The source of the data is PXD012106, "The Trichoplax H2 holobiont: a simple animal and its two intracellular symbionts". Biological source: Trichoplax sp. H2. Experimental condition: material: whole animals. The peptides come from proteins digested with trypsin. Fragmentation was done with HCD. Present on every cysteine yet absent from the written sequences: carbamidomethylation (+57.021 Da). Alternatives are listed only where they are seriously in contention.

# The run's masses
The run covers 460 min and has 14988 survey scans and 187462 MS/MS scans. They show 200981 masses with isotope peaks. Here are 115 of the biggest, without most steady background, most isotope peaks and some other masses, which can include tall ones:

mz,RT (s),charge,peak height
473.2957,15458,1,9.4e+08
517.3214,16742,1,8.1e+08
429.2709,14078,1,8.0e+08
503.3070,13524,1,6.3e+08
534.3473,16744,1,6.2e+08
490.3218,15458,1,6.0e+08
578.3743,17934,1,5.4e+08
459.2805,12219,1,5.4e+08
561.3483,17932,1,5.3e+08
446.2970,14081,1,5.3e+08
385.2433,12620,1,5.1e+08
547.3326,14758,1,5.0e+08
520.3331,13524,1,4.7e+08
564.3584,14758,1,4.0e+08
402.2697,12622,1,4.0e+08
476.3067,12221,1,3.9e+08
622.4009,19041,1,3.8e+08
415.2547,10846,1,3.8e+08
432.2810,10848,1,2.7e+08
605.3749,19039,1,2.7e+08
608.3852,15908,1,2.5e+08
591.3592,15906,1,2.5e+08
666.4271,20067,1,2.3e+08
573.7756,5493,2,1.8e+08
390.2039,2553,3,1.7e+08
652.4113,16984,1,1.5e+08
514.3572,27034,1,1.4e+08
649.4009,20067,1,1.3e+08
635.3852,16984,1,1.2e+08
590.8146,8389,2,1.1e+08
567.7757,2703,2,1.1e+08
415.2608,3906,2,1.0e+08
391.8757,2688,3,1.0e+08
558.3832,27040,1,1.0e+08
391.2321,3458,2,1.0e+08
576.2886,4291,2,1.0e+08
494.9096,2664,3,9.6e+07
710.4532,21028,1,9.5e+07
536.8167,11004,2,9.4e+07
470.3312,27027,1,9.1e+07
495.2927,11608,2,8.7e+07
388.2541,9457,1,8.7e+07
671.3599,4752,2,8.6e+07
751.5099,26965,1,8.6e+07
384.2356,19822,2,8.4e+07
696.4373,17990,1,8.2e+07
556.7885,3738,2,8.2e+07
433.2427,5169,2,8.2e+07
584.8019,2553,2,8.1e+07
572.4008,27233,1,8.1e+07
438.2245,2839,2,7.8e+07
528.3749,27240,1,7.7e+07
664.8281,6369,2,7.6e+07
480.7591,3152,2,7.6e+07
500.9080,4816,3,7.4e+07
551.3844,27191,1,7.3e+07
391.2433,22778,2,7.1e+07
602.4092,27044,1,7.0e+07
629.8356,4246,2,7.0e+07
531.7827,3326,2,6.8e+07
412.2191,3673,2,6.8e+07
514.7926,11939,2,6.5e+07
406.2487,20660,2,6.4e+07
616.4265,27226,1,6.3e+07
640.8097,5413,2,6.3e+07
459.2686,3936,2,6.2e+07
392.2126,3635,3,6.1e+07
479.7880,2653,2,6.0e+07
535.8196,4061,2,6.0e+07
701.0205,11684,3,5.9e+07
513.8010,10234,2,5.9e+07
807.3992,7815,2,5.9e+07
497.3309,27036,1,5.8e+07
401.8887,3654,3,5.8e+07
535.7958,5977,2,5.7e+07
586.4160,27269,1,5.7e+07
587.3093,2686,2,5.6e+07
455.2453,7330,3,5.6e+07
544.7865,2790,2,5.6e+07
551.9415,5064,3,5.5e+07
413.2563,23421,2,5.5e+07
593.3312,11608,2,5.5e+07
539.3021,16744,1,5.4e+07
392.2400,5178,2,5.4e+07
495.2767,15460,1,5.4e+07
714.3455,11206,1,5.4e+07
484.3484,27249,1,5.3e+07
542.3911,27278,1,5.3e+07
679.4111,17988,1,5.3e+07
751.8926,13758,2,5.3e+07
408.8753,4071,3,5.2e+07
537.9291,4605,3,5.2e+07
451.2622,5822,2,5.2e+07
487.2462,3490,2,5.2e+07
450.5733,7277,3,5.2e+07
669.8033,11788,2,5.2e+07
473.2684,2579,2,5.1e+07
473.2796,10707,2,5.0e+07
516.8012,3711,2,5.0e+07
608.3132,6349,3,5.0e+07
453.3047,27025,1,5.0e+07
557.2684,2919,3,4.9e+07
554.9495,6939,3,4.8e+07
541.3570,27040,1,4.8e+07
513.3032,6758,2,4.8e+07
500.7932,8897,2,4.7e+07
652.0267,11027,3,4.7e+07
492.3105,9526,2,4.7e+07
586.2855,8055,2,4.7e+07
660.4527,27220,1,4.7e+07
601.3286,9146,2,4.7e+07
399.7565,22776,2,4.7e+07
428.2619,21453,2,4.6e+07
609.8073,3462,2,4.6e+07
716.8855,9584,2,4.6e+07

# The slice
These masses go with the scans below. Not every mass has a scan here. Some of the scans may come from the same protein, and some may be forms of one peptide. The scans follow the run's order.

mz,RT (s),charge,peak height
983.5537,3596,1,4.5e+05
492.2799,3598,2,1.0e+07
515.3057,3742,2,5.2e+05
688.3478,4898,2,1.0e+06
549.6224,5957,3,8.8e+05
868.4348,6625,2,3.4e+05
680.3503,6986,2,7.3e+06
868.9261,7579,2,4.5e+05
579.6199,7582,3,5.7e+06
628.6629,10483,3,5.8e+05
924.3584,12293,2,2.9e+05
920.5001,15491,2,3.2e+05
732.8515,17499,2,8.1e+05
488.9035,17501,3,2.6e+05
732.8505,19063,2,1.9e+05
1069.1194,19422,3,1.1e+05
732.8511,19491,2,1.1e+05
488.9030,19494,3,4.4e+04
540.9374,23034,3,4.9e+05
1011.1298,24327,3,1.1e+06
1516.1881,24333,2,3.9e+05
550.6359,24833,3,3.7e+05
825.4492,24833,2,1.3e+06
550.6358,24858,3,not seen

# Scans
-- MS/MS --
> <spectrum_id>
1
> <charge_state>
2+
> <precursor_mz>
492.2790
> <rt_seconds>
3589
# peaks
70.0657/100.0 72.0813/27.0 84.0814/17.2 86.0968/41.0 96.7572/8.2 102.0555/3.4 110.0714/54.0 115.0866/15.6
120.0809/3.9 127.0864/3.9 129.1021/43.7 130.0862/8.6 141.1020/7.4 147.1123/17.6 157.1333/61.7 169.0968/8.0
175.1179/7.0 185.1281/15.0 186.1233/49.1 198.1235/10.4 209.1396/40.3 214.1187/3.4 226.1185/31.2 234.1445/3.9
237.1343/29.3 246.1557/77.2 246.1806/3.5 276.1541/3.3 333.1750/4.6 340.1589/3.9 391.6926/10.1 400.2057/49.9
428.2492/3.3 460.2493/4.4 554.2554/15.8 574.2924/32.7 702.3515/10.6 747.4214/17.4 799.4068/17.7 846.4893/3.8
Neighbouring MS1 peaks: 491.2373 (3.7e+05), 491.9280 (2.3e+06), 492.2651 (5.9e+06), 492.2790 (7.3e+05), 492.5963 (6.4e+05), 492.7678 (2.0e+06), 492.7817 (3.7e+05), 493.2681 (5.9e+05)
Best match: HVLTSLGEK (prob. 0.99)
Identified fragments: immonium V = 72.0813, immonium K-NH3 = 84.0814, immonium L/I = 86.0968, immonium E = 102.0555, immonium H = 110.0714, y1-H2O = 129.1021, y1-NH3 = 130.0862, y1 = 147.1123, a2 = 209.1396, b2 = 237.1343, y2 = 276.1541, y3 = 333.1750, y4-H2O = 428.2492, y7 = 747.4214, y8 = 846.4893
Probable second peptide in the scan: AIPQNVDAR (2+, m/z 492.27): y1 = 175.1179, b2 = 185.1281, y2 = 246.1557, y4 = 460.2493, y5 = 574.2924, y6 = 702.3515, y7 = 799.4068

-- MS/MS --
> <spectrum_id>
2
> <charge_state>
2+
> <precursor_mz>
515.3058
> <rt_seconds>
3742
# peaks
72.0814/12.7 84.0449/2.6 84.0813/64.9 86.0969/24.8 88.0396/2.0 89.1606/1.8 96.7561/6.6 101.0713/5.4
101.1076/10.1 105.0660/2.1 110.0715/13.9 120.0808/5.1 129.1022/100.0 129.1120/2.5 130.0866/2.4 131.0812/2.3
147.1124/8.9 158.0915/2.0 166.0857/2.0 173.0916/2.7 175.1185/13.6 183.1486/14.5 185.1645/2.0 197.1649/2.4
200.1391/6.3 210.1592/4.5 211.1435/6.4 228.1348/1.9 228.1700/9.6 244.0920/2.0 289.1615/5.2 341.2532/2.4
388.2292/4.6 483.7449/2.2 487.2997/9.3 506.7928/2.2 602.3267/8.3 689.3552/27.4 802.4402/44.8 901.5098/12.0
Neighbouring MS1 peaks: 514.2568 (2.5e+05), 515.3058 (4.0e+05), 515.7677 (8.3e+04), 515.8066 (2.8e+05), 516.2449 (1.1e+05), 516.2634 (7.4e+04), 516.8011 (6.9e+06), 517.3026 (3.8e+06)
Best match: KVISDVVGGR (prob. 0.99)
Identified fragments: immonium V = 72.0814, immonium K-NH3 = 84.0813, immonium L/I = 86.0969, immonium D = 88.0396, a1 = 101.1076, immonium R = 129.1120, y1-NH3 = 158.0915, y1 = 175.1185, b2-H2O = 210.1592, b2-NH3 = 211.1435, b2 = 228.1700, y3 = 289.1615, b3 = 341.2532, y4 = 388.2292, y5 = 487.2997, precursor-NH3++ = 506.7928, y6 = 602.3267, y7 = 689.3552, y8 = 802.4402, y9 = 901.5098

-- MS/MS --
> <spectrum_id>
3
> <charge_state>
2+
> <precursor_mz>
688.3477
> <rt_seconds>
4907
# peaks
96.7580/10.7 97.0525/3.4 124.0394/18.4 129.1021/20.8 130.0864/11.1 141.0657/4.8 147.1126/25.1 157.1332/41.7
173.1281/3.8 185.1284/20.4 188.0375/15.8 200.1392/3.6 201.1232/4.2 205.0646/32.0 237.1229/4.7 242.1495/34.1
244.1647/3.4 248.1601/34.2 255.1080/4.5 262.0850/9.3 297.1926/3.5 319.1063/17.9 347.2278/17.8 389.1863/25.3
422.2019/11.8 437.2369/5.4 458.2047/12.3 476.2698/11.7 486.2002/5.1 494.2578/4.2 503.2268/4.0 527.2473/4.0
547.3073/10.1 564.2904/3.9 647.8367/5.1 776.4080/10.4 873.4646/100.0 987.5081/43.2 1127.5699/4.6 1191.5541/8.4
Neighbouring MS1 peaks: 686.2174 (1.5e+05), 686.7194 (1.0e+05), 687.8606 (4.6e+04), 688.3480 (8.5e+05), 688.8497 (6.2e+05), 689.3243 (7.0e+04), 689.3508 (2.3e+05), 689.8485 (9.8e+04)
Best match: ALGM[Oxidation]NPTQAEVTK (prob. 0.99)
Identified fragments: y1-H2O = 129.1021, y1-NH3 = 130.0864, y1 = 147.1126, a2 = 157.1332, internal VT-CO = 173.1281, b2 = 185.1284, internal VT = 201.1232, internal GM[Oxidation] = 205.0646, b3 = 242.1495, y2 = 248.1601, internal M[Oxidation]N = 262.0850, internal GM[Oxidation]N = 319.1063, y3 = 347.2278, b4 = 389.1863, y8++ = 437.2369, y4 = 476.2698, b5-NH3 = 486.2002, y9++ = 494.2578, b5 = 503.2268, internal PTQAE = 527.2473, y5 = 547.3073, y7 = 776.4080, y8 = 873.4646, y9 = 987.5081, y11-CH4SO = 1127.5699, y11 = 1191.5541

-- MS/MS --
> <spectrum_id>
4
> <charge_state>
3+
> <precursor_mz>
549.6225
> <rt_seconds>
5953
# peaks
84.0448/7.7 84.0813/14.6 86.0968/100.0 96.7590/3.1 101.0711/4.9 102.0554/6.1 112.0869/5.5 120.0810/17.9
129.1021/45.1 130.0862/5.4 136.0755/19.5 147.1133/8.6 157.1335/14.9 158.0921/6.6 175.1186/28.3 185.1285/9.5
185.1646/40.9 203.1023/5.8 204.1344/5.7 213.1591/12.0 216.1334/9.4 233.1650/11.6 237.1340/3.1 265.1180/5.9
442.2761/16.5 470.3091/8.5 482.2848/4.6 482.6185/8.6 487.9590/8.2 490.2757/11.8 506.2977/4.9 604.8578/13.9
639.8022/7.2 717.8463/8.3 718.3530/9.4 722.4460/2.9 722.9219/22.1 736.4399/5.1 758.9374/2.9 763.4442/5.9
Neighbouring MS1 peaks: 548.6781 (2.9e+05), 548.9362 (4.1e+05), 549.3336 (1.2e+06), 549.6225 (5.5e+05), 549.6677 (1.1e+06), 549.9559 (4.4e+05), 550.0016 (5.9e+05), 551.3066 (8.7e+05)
Best match: VIGVSKDTENNPAFR (prob. 0.90)
Identified fragments: immonium E-H2O = 84.0448, immonium K-NH3 = 84.0813, immonium L/I = 86.0968, immonium E = 102.0554, immonium R-NH3 = 112.0869, immonium F = 120.0810, y1-NH3 = 158.0921, y1 = 175.1186, a2 = 185.1646, b2 = 213.1591, internal SK = 216.1334, y4 = 490.2757, y11++ = 639.8022, y13++ = 717.8463, y6 = 718.3530

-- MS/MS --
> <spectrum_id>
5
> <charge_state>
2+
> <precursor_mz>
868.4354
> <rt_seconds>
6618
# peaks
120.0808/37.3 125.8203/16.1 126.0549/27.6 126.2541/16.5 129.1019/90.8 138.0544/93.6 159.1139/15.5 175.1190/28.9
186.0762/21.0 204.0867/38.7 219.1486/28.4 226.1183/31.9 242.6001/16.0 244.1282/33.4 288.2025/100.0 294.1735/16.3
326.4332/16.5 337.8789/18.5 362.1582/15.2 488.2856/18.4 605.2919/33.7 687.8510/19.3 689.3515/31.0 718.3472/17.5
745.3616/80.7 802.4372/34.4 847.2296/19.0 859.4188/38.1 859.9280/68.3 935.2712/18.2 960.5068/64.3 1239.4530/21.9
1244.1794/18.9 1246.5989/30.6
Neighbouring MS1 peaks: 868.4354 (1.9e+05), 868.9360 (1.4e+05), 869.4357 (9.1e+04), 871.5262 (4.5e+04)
Best match: VFDKDGNGTINSAELR (prob. 0.99)
Identified fragments: immonium F = 120.0808, y1 = 175.1190, a2 = 219.1486, internal DK = 244.1282, y2 = 288.2025, y4 = 488.2856, b5 = 605.2919, y13++ = 687.8510, y6 = 689.3515, y14++ = 745.3616, y7 = 802.4372, precursor-H2O++ = 859.4188, precursor-NH3++ = 859.9280, y9 = 960.5068, y12 = 1246.5989

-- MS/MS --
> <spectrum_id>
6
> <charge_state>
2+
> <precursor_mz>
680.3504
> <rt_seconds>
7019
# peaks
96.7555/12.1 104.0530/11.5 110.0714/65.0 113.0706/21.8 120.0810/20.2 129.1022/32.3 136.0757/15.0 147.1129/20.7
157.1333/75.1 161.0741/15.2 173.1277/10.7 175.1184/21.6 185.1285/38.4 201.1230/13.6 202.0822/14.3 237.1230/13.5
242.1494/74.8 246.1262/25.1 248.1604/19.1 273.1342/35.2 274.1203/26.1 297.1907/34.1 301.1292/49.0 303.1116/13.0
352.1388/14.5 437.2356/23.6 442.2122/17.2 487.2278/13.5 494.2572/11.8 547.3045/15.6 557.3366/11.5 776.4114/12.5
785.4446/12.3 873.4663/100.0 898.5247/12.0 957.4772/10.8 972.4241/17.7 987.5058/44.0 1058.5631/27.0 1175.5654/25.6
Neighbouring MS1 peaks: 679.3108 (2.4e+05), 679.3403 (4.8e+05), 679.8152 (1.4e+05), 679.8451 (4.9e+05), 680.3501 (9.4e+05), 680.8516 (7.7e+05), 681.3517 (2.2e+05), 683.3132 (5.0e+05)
Against scan 3, this peptide measures about 15.99 Da lighter. Recurring here: scan 3's y1, y2, y5, y7, y8, y8++, y9 and y9++. Moved by the same mass: scan 3's b5 to 487.2278, y11 to 1175.5654.
Best match: ALGMNPTQAEVTK (prob. 0.99)
Identified fragments: immonium M = 104.0530, y1-H2O = 129.1022, y1 = 147.1129, a2 = 157.1333, internal VT-CO = 173.1277, b2 = 185.1285, internal VT = 201.1230, b3 = 242.1494, y2 = 248.1604, internal GMN = 303.1116, y8++ = 437.2356, b5 = 487.2278, y9++ = 494.2572, y5 = 547.3045, y7 = 776.4114, y8 = 873.4663, y9 = 987.5058, y11 = 1175.5654

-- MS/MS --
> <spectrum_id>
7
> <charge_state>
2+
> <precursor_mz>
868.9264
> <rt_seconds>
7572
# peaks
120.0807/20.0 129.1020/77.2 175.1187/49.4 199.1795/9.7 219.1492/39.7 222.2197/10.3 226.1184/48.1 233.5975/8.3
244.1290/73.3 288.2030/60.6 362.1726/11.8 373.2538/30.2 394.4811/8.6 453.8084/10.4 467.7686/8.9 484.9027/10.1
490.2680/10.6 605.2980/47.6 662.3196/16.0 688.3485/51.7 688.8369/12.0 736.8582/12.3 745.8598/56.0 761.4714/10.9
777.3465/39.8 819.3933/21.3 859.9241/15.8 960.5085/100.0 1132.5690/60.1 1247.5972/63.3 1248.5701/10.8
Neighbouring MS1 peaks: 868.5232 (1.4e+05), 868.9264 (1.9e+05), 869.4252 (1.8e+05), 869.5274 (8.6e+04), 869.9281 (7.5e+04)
Relative to scan 5, this peptide measures about 0.98 Da heavier. The peaks in common include scan 5's b5, y1, y2 and y9. Shifted by that mass, divided by the ion's charge: scan 5's y12 to 1247.5972, y13++ to 688.3485, y14++ to 745.8598.
Best match: VFDKDGN[Deamidated]GTINSAELR (prob. 0.99)
Identified fragments: immonium F = 120.0807, y1 = 175.1187, a2 = 219.1492, internal DK = 244.1290, y2 = 288.2030, b3 = 362.1726, b4 = 490.2680, b5 = 605.2980, b6 = 662.3196, y13++ = 688.3485, y14-H2O++ = 736.8582, y14++ = 745.8598, b7 = 777.3465, y15++ = 819.3933, precursor-H2O++ = 859.9241, y9 = 960.5085, y11 = 1132.5690, y12 = 1247.5972

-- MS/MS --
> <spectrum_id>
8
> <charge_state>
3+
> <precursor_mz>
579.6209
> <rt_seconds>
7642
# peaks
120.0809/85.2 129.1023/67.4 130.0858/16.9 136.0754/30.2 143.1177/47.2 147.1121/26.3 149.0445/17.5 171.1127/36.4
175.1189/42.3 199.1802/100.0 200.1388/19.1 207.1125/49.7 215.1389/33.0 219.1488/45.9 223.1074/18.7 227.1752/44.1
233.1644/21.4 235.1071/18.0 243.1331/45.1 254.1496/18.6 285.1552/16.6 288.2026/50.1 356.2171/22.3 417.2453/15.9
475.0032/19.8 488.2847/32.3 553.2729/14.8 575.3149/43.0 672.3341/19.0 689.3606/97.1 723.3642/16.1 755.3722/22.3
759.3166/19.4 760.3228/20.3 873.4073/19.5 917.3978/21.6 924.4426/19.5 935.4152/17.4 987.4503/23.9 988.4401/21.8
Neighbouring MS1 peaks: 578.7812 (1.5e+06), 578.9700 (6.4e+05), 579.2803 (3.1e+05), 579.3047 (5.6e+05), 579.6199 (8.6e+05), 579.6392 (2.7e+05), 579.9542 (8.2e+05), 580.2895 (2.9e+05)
Relative to scan 5, this peptide measures about 0.98 Da heavier. Recurring here: that scan's y1, y2, y4 and y6.
Best match: VFDKDGN[Deamidated]GTINSAELR (prob. 0.75)
Identified fragments: immonium F = 120.0809, y1 = 175.1189, a2 = 219.1488, y2 = 288.2026, y3 = 417.2453, y4 = 488.2847, y5 = 575.3149, y6-NH3 = 672.3341, y6 = 689.3606, b7-NH3 = 760.3228, b9-H2O = 917.3978, b9 = 935.4152

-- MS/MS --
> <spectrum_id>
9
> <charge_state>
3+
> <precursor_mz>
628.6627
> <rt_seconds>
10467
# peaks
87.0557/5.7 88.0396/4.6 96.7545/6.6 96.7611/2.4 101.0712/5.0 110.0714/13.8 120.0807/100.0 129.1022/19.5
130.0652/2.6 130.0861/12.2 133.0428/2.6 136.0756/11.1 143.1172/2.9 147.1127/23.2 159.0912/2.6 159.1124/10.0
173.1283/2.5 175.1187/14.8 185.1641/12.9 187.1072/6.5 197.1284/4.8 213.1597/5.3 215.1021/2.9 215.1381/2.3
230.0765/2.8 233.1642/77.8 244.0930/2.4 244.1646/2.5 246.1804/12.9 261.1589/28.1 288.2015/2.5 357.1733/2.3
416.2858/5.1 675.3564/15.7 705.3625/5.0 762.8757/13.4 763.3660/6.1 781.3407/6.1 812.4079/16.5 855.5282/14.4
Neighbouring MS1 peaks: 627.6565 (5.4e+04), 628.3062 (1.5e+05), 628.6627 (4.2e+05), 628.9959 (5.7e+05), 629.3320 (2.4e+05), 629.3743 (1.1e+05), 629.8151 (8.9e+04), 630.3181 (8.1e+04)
Best match: FLVDEQCHPQTIAVVK (prob. 0.99)
Identified fragments: immonium D = 88.0396, immonium Q = 101.0712, immonium H = 110.0714, immonium F = 120.0807, y1-H2O = 129.1022, y1-NH3 = 130.0861, immonium C(cam) = 133.0428, y1 = 147.1127, y3++ = 173.1283, internal LV-CO = 185.1641, internal VD-CO = 187.1072, internal TI-H2O = 197.1284, internal LV = 213.1597, internal VD = 215.1021, internal TI = 215.1381, a2 = 233.1642, y2 = 246.1804, b2 = 261.1589, y4 = 416.2858, y12++ = 705.3625, y13++ = 762.8757, y14++ = 812.4079, y8 = 855.5282

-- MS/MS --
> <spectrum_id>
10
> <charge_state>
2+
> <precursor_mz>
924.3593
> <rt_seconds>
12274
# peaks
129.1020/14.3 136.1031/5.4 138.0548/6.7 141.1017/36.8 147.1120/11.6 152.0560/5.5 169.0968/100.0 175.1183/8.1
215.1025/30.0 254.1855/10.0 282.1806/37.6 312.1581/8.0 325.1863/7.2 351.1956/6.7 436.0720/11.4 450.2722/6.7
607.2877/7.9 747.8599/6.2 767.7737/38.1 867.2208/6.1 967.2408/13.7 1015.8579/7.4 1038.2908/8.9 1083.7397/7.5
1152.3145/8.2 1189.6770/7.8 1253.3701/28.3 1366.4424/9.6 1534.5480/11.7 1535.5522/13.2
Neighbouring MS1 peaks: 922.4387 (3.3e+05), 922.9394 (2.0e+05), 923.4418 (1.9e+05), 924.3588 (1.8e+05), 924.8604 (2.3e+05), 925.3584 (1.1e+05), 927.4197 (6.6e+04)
Best match: unidentified

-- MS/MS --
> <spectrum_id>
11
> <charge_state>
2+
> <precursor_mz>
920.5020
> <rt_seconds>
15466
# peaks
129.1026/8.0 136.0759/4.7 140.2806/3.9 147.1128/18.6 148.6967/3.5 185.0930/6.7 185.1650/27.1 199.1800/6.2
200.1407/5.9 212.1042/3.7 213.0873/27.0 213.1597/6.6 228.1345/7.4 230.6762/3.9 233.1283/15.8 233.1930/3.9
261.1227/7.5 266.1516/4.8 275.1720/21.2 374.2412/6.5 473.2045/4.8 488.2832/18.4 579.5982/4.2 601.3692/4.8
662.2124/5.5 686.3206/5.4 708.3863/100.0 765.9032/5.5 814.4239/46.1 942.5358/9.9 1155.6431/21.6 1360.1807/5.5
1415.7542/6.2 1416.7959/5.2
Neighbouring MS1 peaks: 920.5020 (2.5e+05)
Best match: VIPDPYGGVNNILNVQK (prob. 0.99)
Identified fragments: y1-H2O = 129.1026, immonium Y = 136.0759, y1 = 147.1128, internal PD-CO = 185.0930, a2 = 185.1650, internal NI-CO = 200.1407, internal PD = 213.0873, b2 = 213.1597, internal NI = 228.1345, internal PY-CO = 233.1283, internal PY = 261.1227, y2 = 275.1720, y3 = 374.2412, internal PDPY = 473.2045, y4 = 488.2832, y5 = 601.3692, y13++ = 708.3863, y14++ = 765.9032, y15++ = 814.4239, y8 = 942.5358, y11 = 1155.6431, y13 = 1415.7542

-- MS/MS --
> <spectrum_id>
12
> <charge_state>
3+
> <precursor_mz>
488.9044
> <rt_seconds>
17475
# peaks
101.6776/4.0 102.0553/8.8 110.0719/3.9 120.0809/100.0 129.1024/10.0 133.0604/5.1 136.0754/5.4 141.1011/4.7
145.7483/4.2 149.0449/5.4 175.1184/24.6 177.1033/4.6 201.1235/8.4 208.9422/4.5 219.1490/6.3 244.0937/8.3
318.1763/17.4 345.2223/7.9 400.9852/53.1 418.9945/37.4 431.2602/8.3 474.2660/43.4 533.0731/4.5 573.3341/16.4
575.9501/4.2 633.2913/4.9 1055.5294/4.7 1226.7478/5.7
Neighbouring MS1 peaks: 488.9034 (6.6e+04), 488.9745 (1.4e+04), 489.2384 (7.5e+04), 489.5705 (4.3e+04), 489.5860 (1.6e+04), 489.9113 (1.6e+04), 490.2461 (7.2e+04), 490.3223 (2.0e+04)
Best match: DQGSLEDFVEGLR (prob. 0.90)
Identified fragments: immonium E = 102.0553, immonium F = 120.0809, y1 = 175.1184, internal SL = 201.1235, b2 = 244.0937, y3 = 345.2223, y4 = 474.2660, y5 = 573.3341

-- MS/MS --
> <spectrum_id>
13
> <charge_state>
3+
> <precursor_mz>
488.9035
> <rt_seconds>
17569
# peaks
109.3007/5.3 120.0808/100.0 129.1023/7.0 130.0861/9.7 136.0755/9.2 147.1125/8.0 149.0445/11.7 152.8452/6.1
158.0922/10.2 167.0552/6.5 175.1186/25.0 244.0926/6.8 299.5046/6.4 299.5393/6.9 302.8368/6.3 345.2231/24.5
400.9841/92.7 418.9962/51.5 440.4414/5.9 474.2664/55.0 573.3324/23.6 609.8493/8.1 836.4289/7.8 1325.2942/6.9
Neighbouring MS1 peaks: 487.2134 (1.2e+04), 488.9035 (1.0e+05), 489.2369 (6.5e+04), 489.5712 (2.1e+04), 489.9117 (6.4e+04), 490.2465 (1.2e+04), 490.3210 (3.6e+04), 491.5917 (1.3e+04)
The same precursor as scan 12, but 2 min later. Recurring here: scan 12's b2, y1, y3, y4 and y5.
Best match: DQGSLEDFVEGLR (prob. 0.90)
Identified fragments: immonium F = 120.0808, y1-NH3 = 158.0922, y1 = 175.1186, b2 = 244.0926, y3 = 345.2231, y4 = 474.2664, y5 = 573.3324

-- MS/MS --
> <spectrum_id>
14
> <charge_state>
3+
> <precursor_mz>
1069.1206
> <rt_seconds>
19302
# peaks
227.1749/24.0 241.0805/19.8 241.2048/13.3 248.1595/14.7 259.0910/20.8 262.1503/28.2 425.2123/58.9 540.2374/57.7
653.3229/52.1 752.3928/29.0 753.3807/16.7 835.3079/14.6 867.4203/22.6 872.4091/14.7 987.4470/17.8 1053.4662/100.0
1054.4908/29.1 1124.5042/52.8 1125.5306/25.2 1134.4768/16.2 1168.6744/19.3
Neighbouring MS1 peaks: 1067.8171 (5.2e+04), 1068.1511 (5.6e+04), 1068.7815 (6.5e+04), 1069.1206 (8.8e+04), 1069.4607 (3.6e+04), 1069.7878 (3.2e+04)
Best match: unassigned

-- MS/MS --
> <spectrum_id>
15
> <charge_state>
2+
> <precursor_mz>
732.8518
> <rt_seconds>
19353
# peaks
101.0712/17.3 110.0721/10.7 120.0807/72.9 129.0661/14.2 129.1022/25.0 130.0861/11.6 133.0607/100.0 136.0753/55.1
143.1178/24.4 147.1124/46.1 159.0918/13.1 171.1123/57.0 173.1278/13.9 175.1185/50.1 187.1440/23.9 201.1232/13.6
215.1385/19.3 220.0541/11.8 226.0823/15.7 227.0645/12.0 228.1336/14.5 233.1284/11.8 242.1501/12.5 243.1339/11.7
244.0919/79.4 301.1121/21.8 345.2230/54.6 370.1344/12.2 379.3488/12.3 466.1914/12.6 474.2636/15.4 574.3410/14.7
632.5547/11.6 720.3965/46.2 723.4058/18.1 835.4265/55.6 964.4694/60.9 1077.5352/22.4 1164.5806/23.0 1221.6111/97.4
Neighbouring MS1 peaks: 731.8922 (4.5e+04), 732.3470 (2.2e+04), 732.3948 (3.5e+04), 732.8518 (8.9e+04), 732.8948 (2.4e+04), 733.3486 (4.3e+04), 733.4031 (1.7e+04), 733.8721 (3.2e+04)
The same neutral mass as scan 13, in a different charge state, but 30 min later. Recurring here: scan 13's b2, y1, y3 and y4.
Best match: DQGSLEDFVEGLR (prob. 0.99)
Identified fragments: immonium Q = 101.0712, immonium F = 120.0807, internal GL-CO = 143.1178, internal GL = 171.1123, internal SL-CO = 173.1278, y1 = 175.1185, internal SL = 201.1232, internal LE-CO = 215.1385, b2-H2O = 226.0823, b2-NH3 = 227.0645, internal LE = 243.1339, b2 = 244.0919, b3 = 301.1121, y3 = 345.2230, b4-H2O = 370.1344, y4 = 474.2636, y6 = 720.3965, y7 = 835.4265, y8 = 964.4694, y10 = 1164.5806, y11 = 1221.6111

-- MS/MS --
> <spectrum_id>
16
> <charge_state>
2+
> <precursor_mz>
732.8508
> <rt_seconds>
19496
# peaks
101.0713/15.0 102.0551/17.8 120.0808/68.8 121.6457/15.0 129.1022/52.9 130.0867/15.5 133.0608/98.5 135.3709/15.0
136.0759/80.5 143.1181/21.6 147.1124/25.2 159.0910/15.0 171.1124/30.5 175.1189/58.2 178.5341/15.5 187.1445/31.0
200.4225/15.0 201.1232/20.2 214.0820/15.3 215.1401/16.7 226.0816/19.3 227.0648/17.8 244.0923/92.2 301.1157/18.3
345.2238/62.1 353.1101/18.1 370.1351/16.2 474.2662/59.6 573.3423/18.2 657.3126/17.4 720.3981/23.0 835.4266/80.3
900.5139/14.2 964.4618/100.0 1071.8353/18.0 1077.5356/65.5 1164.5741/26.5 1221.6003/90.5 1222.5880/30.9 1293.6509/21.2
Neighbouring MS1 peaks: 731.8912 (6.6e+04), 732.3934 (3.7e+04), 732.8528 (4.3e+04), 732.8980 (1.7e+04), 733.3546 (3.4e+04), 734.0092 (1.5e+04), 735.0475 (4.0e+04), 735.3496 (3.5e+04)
The same neutral mass as scan 13, at another charge, but 32 min later. The peaks in common include that scan's b2, y1, y3, y4 and y5.
Best match: DQGSLEDFVEGLR (prob. 0.99)
Identified fragments: immonium Q = 101.0713, immonium E = 102.0551, immonium F = 120.0808, internal GL-CO = 143.1181, internal GL = 171.1124, y1 = 175.1189, internal SL = 201.1232, b2-H2O = 226.0816, b2-NH3 = 227.0648, b2 = 244.0923, b3 = 301.1157, y3 = 345.2238, b4-H2O = 370.1351, y4 = 474.2662, y5 = 573.3423, y6 = 720.3981, y7 = 835.4266, y8 = 964.4618, y10 = 1164.5741, y11 = 1221.6003

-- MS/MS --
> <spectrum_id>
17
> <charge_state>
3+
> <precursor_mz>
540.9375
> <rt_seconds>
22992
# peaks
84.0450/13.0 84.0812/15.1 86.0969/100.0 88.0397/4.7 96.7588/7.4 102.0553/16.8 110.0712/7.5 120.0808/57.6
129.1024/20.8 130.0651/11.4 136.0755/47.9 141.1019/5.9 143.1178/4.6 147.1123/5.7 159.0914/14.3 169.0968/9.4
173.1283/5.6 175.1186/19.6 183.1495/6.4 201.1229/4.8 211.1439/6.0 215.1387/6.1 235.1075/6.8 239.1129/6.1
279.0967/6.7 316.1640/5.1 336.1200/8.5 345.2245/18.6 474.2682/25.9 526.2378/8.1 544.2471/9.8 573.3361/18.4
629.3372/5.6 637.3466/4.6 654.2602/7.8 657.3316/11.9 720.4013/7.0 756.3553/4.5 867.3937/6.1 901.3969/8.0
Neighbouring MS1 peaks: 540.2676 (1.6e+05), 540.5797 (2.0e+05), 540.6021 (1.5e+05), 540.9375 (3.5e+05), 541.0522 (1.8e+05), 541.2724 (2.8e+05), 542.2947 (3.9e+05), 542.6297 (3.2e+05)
Relative to scan 12, this peptide measures about 156.10 Da heavier. The peaks in common include that scan's y1, y3, y4 and y5.
Best match: RDQGSLEDFVEGLR (prob. 0.99)
Identified fragments: immonium E-H2O = 84.0450, immonium L/I = 86.0969, immonium D = 88.0397, immonium E = 102.0553, immonium F = 120.0808, internal SL-CO = 173.1283, y1 = 175.1186, internal SL = 201.1229, y3 = 345.2245, y4 = 474.2682, b5-H2O = 526.2378, b5 = 544.2471, y5 = 573.3361, a6 = 629.3372, b6 = 657.3316, y6 = 720.4013, b8 = 901.3969

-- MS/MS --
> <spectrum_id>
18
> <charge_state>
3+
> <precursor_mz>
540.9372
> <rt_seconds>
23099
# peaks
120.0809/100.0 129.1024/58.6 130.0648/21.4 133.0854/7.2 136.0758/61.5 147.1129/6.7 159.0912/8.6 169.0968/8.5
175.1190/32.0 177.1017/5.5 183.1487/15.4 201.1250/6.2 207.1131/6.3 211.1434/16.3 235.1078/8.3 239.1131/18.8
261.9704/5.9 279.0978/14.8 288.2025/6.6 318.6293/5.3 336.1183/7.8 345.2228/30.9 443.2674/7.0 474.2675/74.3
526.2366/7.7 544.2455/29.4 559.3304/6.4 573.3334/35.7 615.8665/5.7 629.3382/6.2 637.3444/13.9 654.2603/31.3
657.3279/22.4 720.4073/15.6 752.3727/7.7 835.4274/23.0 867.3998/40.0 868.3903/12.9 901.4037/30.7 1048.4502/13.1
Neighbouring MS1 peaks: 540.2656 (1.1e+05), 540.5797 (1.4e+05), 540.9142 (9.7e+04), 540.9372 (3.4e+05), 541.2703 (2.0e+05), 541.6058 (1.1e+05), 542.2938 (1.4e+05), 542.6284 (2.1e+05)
The same precursor as scan 17, but 2 min later. Shared peaks include that scan's b5, b6, b8, y1, y3, y4, y5 and y6.
Best match: RDQGSLEDFVEGLR (prob. 0.99)
Identified fragments: immonium F = 120.0809, y1 = 175.1190, y2 = 288.2025, y3 = 345.2228, y4 = 474.2675, b5-H2O = 526.2366, b5 = 544.2455, y5 = 573.3334, a6 = 629.3382, b6 = 657.3279, y6 = 720.4073, y7 = 835.4274, b8 = 901.4037

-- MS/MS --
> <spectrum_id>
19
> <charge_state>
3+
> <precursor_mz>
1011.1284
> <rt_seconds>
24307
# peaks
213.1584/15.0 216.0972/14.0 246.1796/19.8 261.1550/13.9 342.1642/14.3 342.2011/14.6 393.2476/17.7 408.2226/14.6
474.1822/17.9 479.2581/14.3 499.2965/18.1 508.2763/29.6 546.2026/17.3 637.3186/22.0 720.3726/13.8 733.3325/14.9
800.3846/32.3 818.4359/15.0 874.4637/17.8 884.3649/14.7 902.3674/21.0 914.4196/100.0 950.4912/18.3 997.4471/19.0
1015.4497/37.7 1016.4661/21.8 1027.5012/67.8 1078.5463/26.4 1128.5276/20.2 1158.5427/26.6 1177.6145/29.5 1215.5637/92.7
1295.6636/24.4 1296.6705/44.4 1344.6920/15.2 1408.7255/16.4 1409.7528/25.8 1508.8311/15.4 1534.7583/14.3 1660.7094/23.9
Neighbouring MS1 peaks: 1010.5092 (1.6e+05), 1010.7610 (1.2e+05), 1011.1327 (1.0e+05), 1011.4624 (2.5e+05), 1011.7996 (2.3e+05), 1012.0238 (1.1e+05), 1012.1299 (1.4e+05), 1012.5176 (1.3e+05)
Best match: LSDDDVEQLLSGVDDSQGMINYEDFVK (prob. 0.99)
Identified fragments: internal SQ = 216.0972, y2 = 246.1796, y3 = 393.2476, y4 = 508.2763, b5 = 546.2026, y5 = 637.3186, y6 = 800.3846, b8-H2O = 884.3649, b8 = 902.3674, y7 = 914.4196, b9-H2O = 997.4471, b9 = 1015.4497, y8 = 1027.5012, b10 = 1128.5276, y9 = 1158.5427, b11 = 1215.5637, y14 = 1660.7094

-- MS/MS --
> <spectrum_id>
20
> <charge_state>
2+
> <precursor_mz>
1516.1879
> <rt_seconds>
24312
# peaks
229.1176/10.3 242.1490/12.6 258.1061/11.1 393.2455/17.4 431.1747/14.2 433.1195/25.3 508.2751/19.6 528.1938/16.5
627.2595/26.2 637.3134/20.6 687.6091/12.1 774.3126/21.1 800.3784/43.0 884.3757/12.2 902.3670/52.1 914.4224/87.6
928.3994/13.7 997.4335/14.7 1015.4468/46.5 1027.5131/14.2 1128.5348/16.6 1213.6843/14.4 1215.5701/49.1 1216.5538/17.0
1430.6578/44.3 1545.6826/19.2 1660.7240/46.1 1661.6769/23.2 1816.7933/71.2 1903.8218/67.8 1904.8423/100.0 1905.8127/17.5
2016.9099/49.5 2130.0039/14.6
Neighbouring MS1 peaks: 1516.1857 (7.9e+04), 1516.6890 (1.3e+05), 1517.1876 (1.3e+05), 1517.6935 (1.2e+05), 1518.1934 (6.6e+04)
The same neutral mass as scan 19, in a different charge state and at about the same time. The peaks in common include scan 19's b11, y3, y4, y5, y6, y7, y8 and y14.
Best match: LSDDDVEQLLSGVDDSQGMINYEDFVK (prob. 0.99)
Identified fragments: internal VE = 229.1176, internal QL = 242.1490, internal EQ = 258.1061, y3 = 393.2455, b4 = 431.1747, internal SDDD = 433.1195, y4 = 508.2751, b5-H2O = 528.1938, b6-H2O = 627.2595, y5 = 637.3134, b7 = 774.3126, y6 = 800.3784, b8 = 902.3670, y7 = 914.4224, b9-H2O = 997.4335, b9 = 1015.4468, y8 = 1027.5131, b10 = 1128.5348, b11 = 1215.5701, y12 = 1430.6578, y13 = 1545.6826, y14 = 1660.7240, b17 = 1816.7933, y17 = 1903.8218, y18 = 2016.9099, y19 = 2130.0039

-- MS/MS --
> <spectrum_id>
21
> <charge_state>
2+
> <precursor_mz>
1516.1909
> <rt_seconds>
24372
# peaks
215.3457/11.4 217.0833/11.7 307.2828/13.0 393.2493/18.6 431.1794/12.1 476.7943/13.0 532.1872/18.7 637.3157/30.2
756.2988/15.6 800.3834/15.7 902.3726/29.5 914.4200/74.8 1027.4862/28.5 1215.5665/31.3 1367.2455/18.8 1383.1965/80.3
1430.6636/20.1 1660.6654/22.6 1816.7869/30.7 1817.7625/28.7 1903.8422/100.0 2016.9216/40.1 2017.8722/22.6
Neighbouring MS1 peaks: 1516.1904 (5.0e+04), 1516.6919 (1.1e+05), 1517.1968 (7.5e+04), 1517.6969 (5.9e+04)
Same neutral mass as scan 19, at another charge. Shared peaks include that scan's b8, b11, y3, y5, y6 and y7.
Best match: LSDDDVEQLLSGVDDSQGMINYEDFVK (prob. 0.90)
Identified fragments: y3 = 393.2493, b4 = 431.1794, y5 = 637.3157, b7-H2O = 756.2988, y6 = 800.3834, b8 = 902.3726, y7 = 914.4200, b11 = 1215.5665, y12 = 1430.6636, b17 = 1816.7869, y17 = 1903.8422, y18 = 2016.9216

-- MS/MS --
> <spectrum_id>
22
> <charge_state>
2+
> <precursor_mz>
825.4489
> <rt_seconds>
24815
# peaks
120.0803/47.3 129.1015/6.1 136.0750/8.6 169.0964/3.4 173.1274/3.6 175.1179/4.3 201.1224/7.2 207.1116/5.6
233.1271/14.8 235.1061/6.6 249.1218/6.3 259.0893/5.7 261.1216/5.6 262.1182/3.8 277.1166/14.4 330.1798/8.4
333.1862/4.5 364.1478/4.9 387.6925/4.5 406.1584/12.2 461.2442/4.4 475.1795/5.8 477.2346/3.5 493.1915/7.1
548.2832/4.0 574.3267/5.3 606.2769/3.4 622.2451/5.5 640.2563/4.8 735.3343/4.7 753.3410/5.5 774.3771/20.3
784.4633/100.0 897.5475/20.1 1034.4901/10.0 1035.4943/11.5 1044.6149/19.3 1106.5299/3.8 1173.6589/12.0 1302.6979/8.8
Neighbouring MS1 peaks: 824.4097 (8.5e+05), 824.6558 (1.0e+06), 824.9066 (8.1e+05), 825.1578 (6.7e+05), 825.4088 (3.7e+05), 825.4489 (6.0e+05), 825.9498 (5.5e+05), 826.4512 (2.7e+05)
Best match: ISFEEFLPILQASR (prob. 0.99)
Identified fragments: immonium F = 120.0803, a2 = 173.1274, y1 = 175.1179, b2 = 201.1224, internal SF-CO = 207.1116, internal SF = 235.1061, internal FE-CO = 249.1218, internal EE = 259.0893, internal FE = 277.1166, b3-H2O = 330.1798, y3 = 333.1862, internal SFE = 364.1478, internal FEE = 406.1584, y4 = 461.2442, b4 = 477.2346, internal SFEE = 493.1915, y5 = 574.3267, b5 = 606.2769, b6-H2O = 735.3343, b6 = 753.3410, y7 = 784.4633, y8 = 897.5475, y9 = 1044.6149, y10 = 1173.6589, y11 = 1302.6979

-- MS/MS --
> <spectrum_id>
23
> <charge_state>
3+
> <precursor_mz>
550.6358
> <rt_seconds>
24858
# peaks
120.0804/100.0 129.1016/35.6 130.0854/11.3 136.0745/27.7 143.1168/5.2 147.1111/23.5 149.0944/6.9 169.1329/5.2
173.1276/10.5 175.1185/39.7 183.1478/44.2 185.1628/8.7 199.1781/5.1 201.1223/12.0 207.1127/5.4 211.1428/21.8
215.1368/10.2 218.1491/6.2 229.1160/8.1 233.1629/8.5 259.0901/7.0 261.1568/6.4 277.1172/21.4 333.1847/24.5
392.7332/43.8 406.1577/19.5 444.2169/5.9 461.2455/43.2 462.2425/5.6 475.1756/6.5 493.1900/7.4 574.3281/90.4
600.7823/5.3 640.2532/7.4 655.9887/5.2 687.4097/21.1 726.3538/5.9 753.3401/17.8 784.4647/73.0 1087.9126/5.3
Same neutral mass as scan 22, in a different charge state. The peaks in common include scan 22's b2, b6, y1, y3, y4, y5 and y7.
Best match: ISFEEFLPILQASR (prob. 0.99)
Identified fragments: immonium F = 120.0804, a2 = 173.1276, y1 = 175.1185, internal LP-CO = 183.1478, b2 = 201.1223, internal LP = 211.1428, internal FL-CO = 233.1629, internal EE = 259.0901, internal FL = 261.1568, internal FE = 277.1172, y3 = 333.1847, y7++ = 392.7332, internal FEE = 406.1577, y4-NH3 = 444.2169, y4 = 461.2455, internal SFEE = 493.1900, y5 = 574.3281, y6 = 687.4097, b6 = 753.3401, y7 = 784.4647

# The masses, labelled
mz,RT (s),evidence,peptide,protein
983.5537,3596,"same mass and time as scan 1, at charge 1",HVLTSLGEK,EF-hand domain-containing protein (B3S9B3)
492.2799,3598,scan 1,HVLTSLGEK,EF-hand domain-containing protein (B3S9B3)
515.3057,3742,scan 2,KVISDVVGGR,Glycine cleavage system P protein (B3S119)
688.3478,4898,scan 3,ALGM[Oxidation]NPTQAEVTK,EF-hand domain-containing protein (B3S9B3)
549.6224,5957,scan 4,VIGVSKDTENNPAFR,Glycine cleavage system P protein (B3S119)
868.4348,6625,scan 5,VFDKDGNGTINSAELR,EF-hand domain-containing protein (B3S9B3)
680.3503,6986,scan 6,ALGMNPTQAEVTK,EF-hand domain-containing protein (B3S9B3)
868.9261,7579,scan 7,VFDKDGN[Deamidated]GTINSAELR,EF-hand domain-containing protein (B3S9B3)
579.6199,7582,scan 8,VFDKDGN[Deamidated]GTINSAELR (uncertain),"EF-hand domain-containing protein (B3S9B3), if the peptide is right"
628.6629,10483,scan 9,FLVDEQCHPQTIAVVK,Glycine cleavage system P protein (B3S119)
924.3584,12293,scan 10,no label,-
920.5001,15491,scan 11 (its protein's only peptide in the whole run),VIPDPYGGVNNILNVQK,5'-AMP-activated protein kinase subunit beta-1 (B3RKF7) (rests on one peptide)
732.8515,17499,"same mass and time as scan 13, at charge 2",DQGSLEDFVEGLR,EF-hand domain-containing protein (B3S9B3)
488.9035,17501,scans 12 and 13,DQGSLEDFVEGLR,EF-hand domain-containing protein (B3S9B3)
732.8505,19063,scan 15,DQGSLEDFVEGLR,EF-hand domain-containing protein (B3S9B3)
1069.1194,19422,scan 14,no label,-
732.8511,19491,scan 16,DQGSLEDFVEGLR,EF-hand domain-containing protein (B3S9B3)
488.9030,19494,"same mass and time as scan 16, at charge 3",DQGSLEDFVEGLR,EF-hand domain-containing protein (B3S9B3)
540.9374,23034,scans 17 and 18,RDQGSLEDFVEGLR,EF-hand domain-containing protein (B3S9B3)
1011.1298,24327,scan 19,LSDDDVEQLLSGVDDSQGMINYEDFVK,EF-hand domain-containing protein (B3S9B3)
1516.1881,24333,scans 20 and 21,LSDDDVEQLLSGVDDSQGMINYEDFVK,EF-hand domain-containing protein (B3S9B3)
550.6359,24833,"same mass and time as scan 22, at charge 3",ISFEEFLPILQASR,EF-hand domain-containing protein (B3S9B3)
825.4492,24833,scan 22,ISFEEFLPILQASR,EF-hand domain-containing protein (B3S9B3)
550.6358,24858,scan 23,ISFEEFLPILQASR,EF-hand domain-containing protein (B3S9B3)

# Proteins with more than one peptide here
- Scans 1, 3, 5, 6, 7, 12, 13, 15, 16, 17, 18, 19, 20, 21, 22 and 23: 7 peptides of EF-hand domain-containing protein (TRIADDRAFT_60842, B3S9B3, Trichoplax adhaerens). These scans cover residues 38-50, 63-76 and 79-144 of its 149 residues. Scan 8 may belong here too.
- Scans 2, 4 and 9: 3 peptides of Glycine cleavage system P protein (TRIADDRAFT_27926, B3S119, Trichoplax adhaerens). These scans cover residues 177-192, 307-321 and 470-479 of its 990 residues.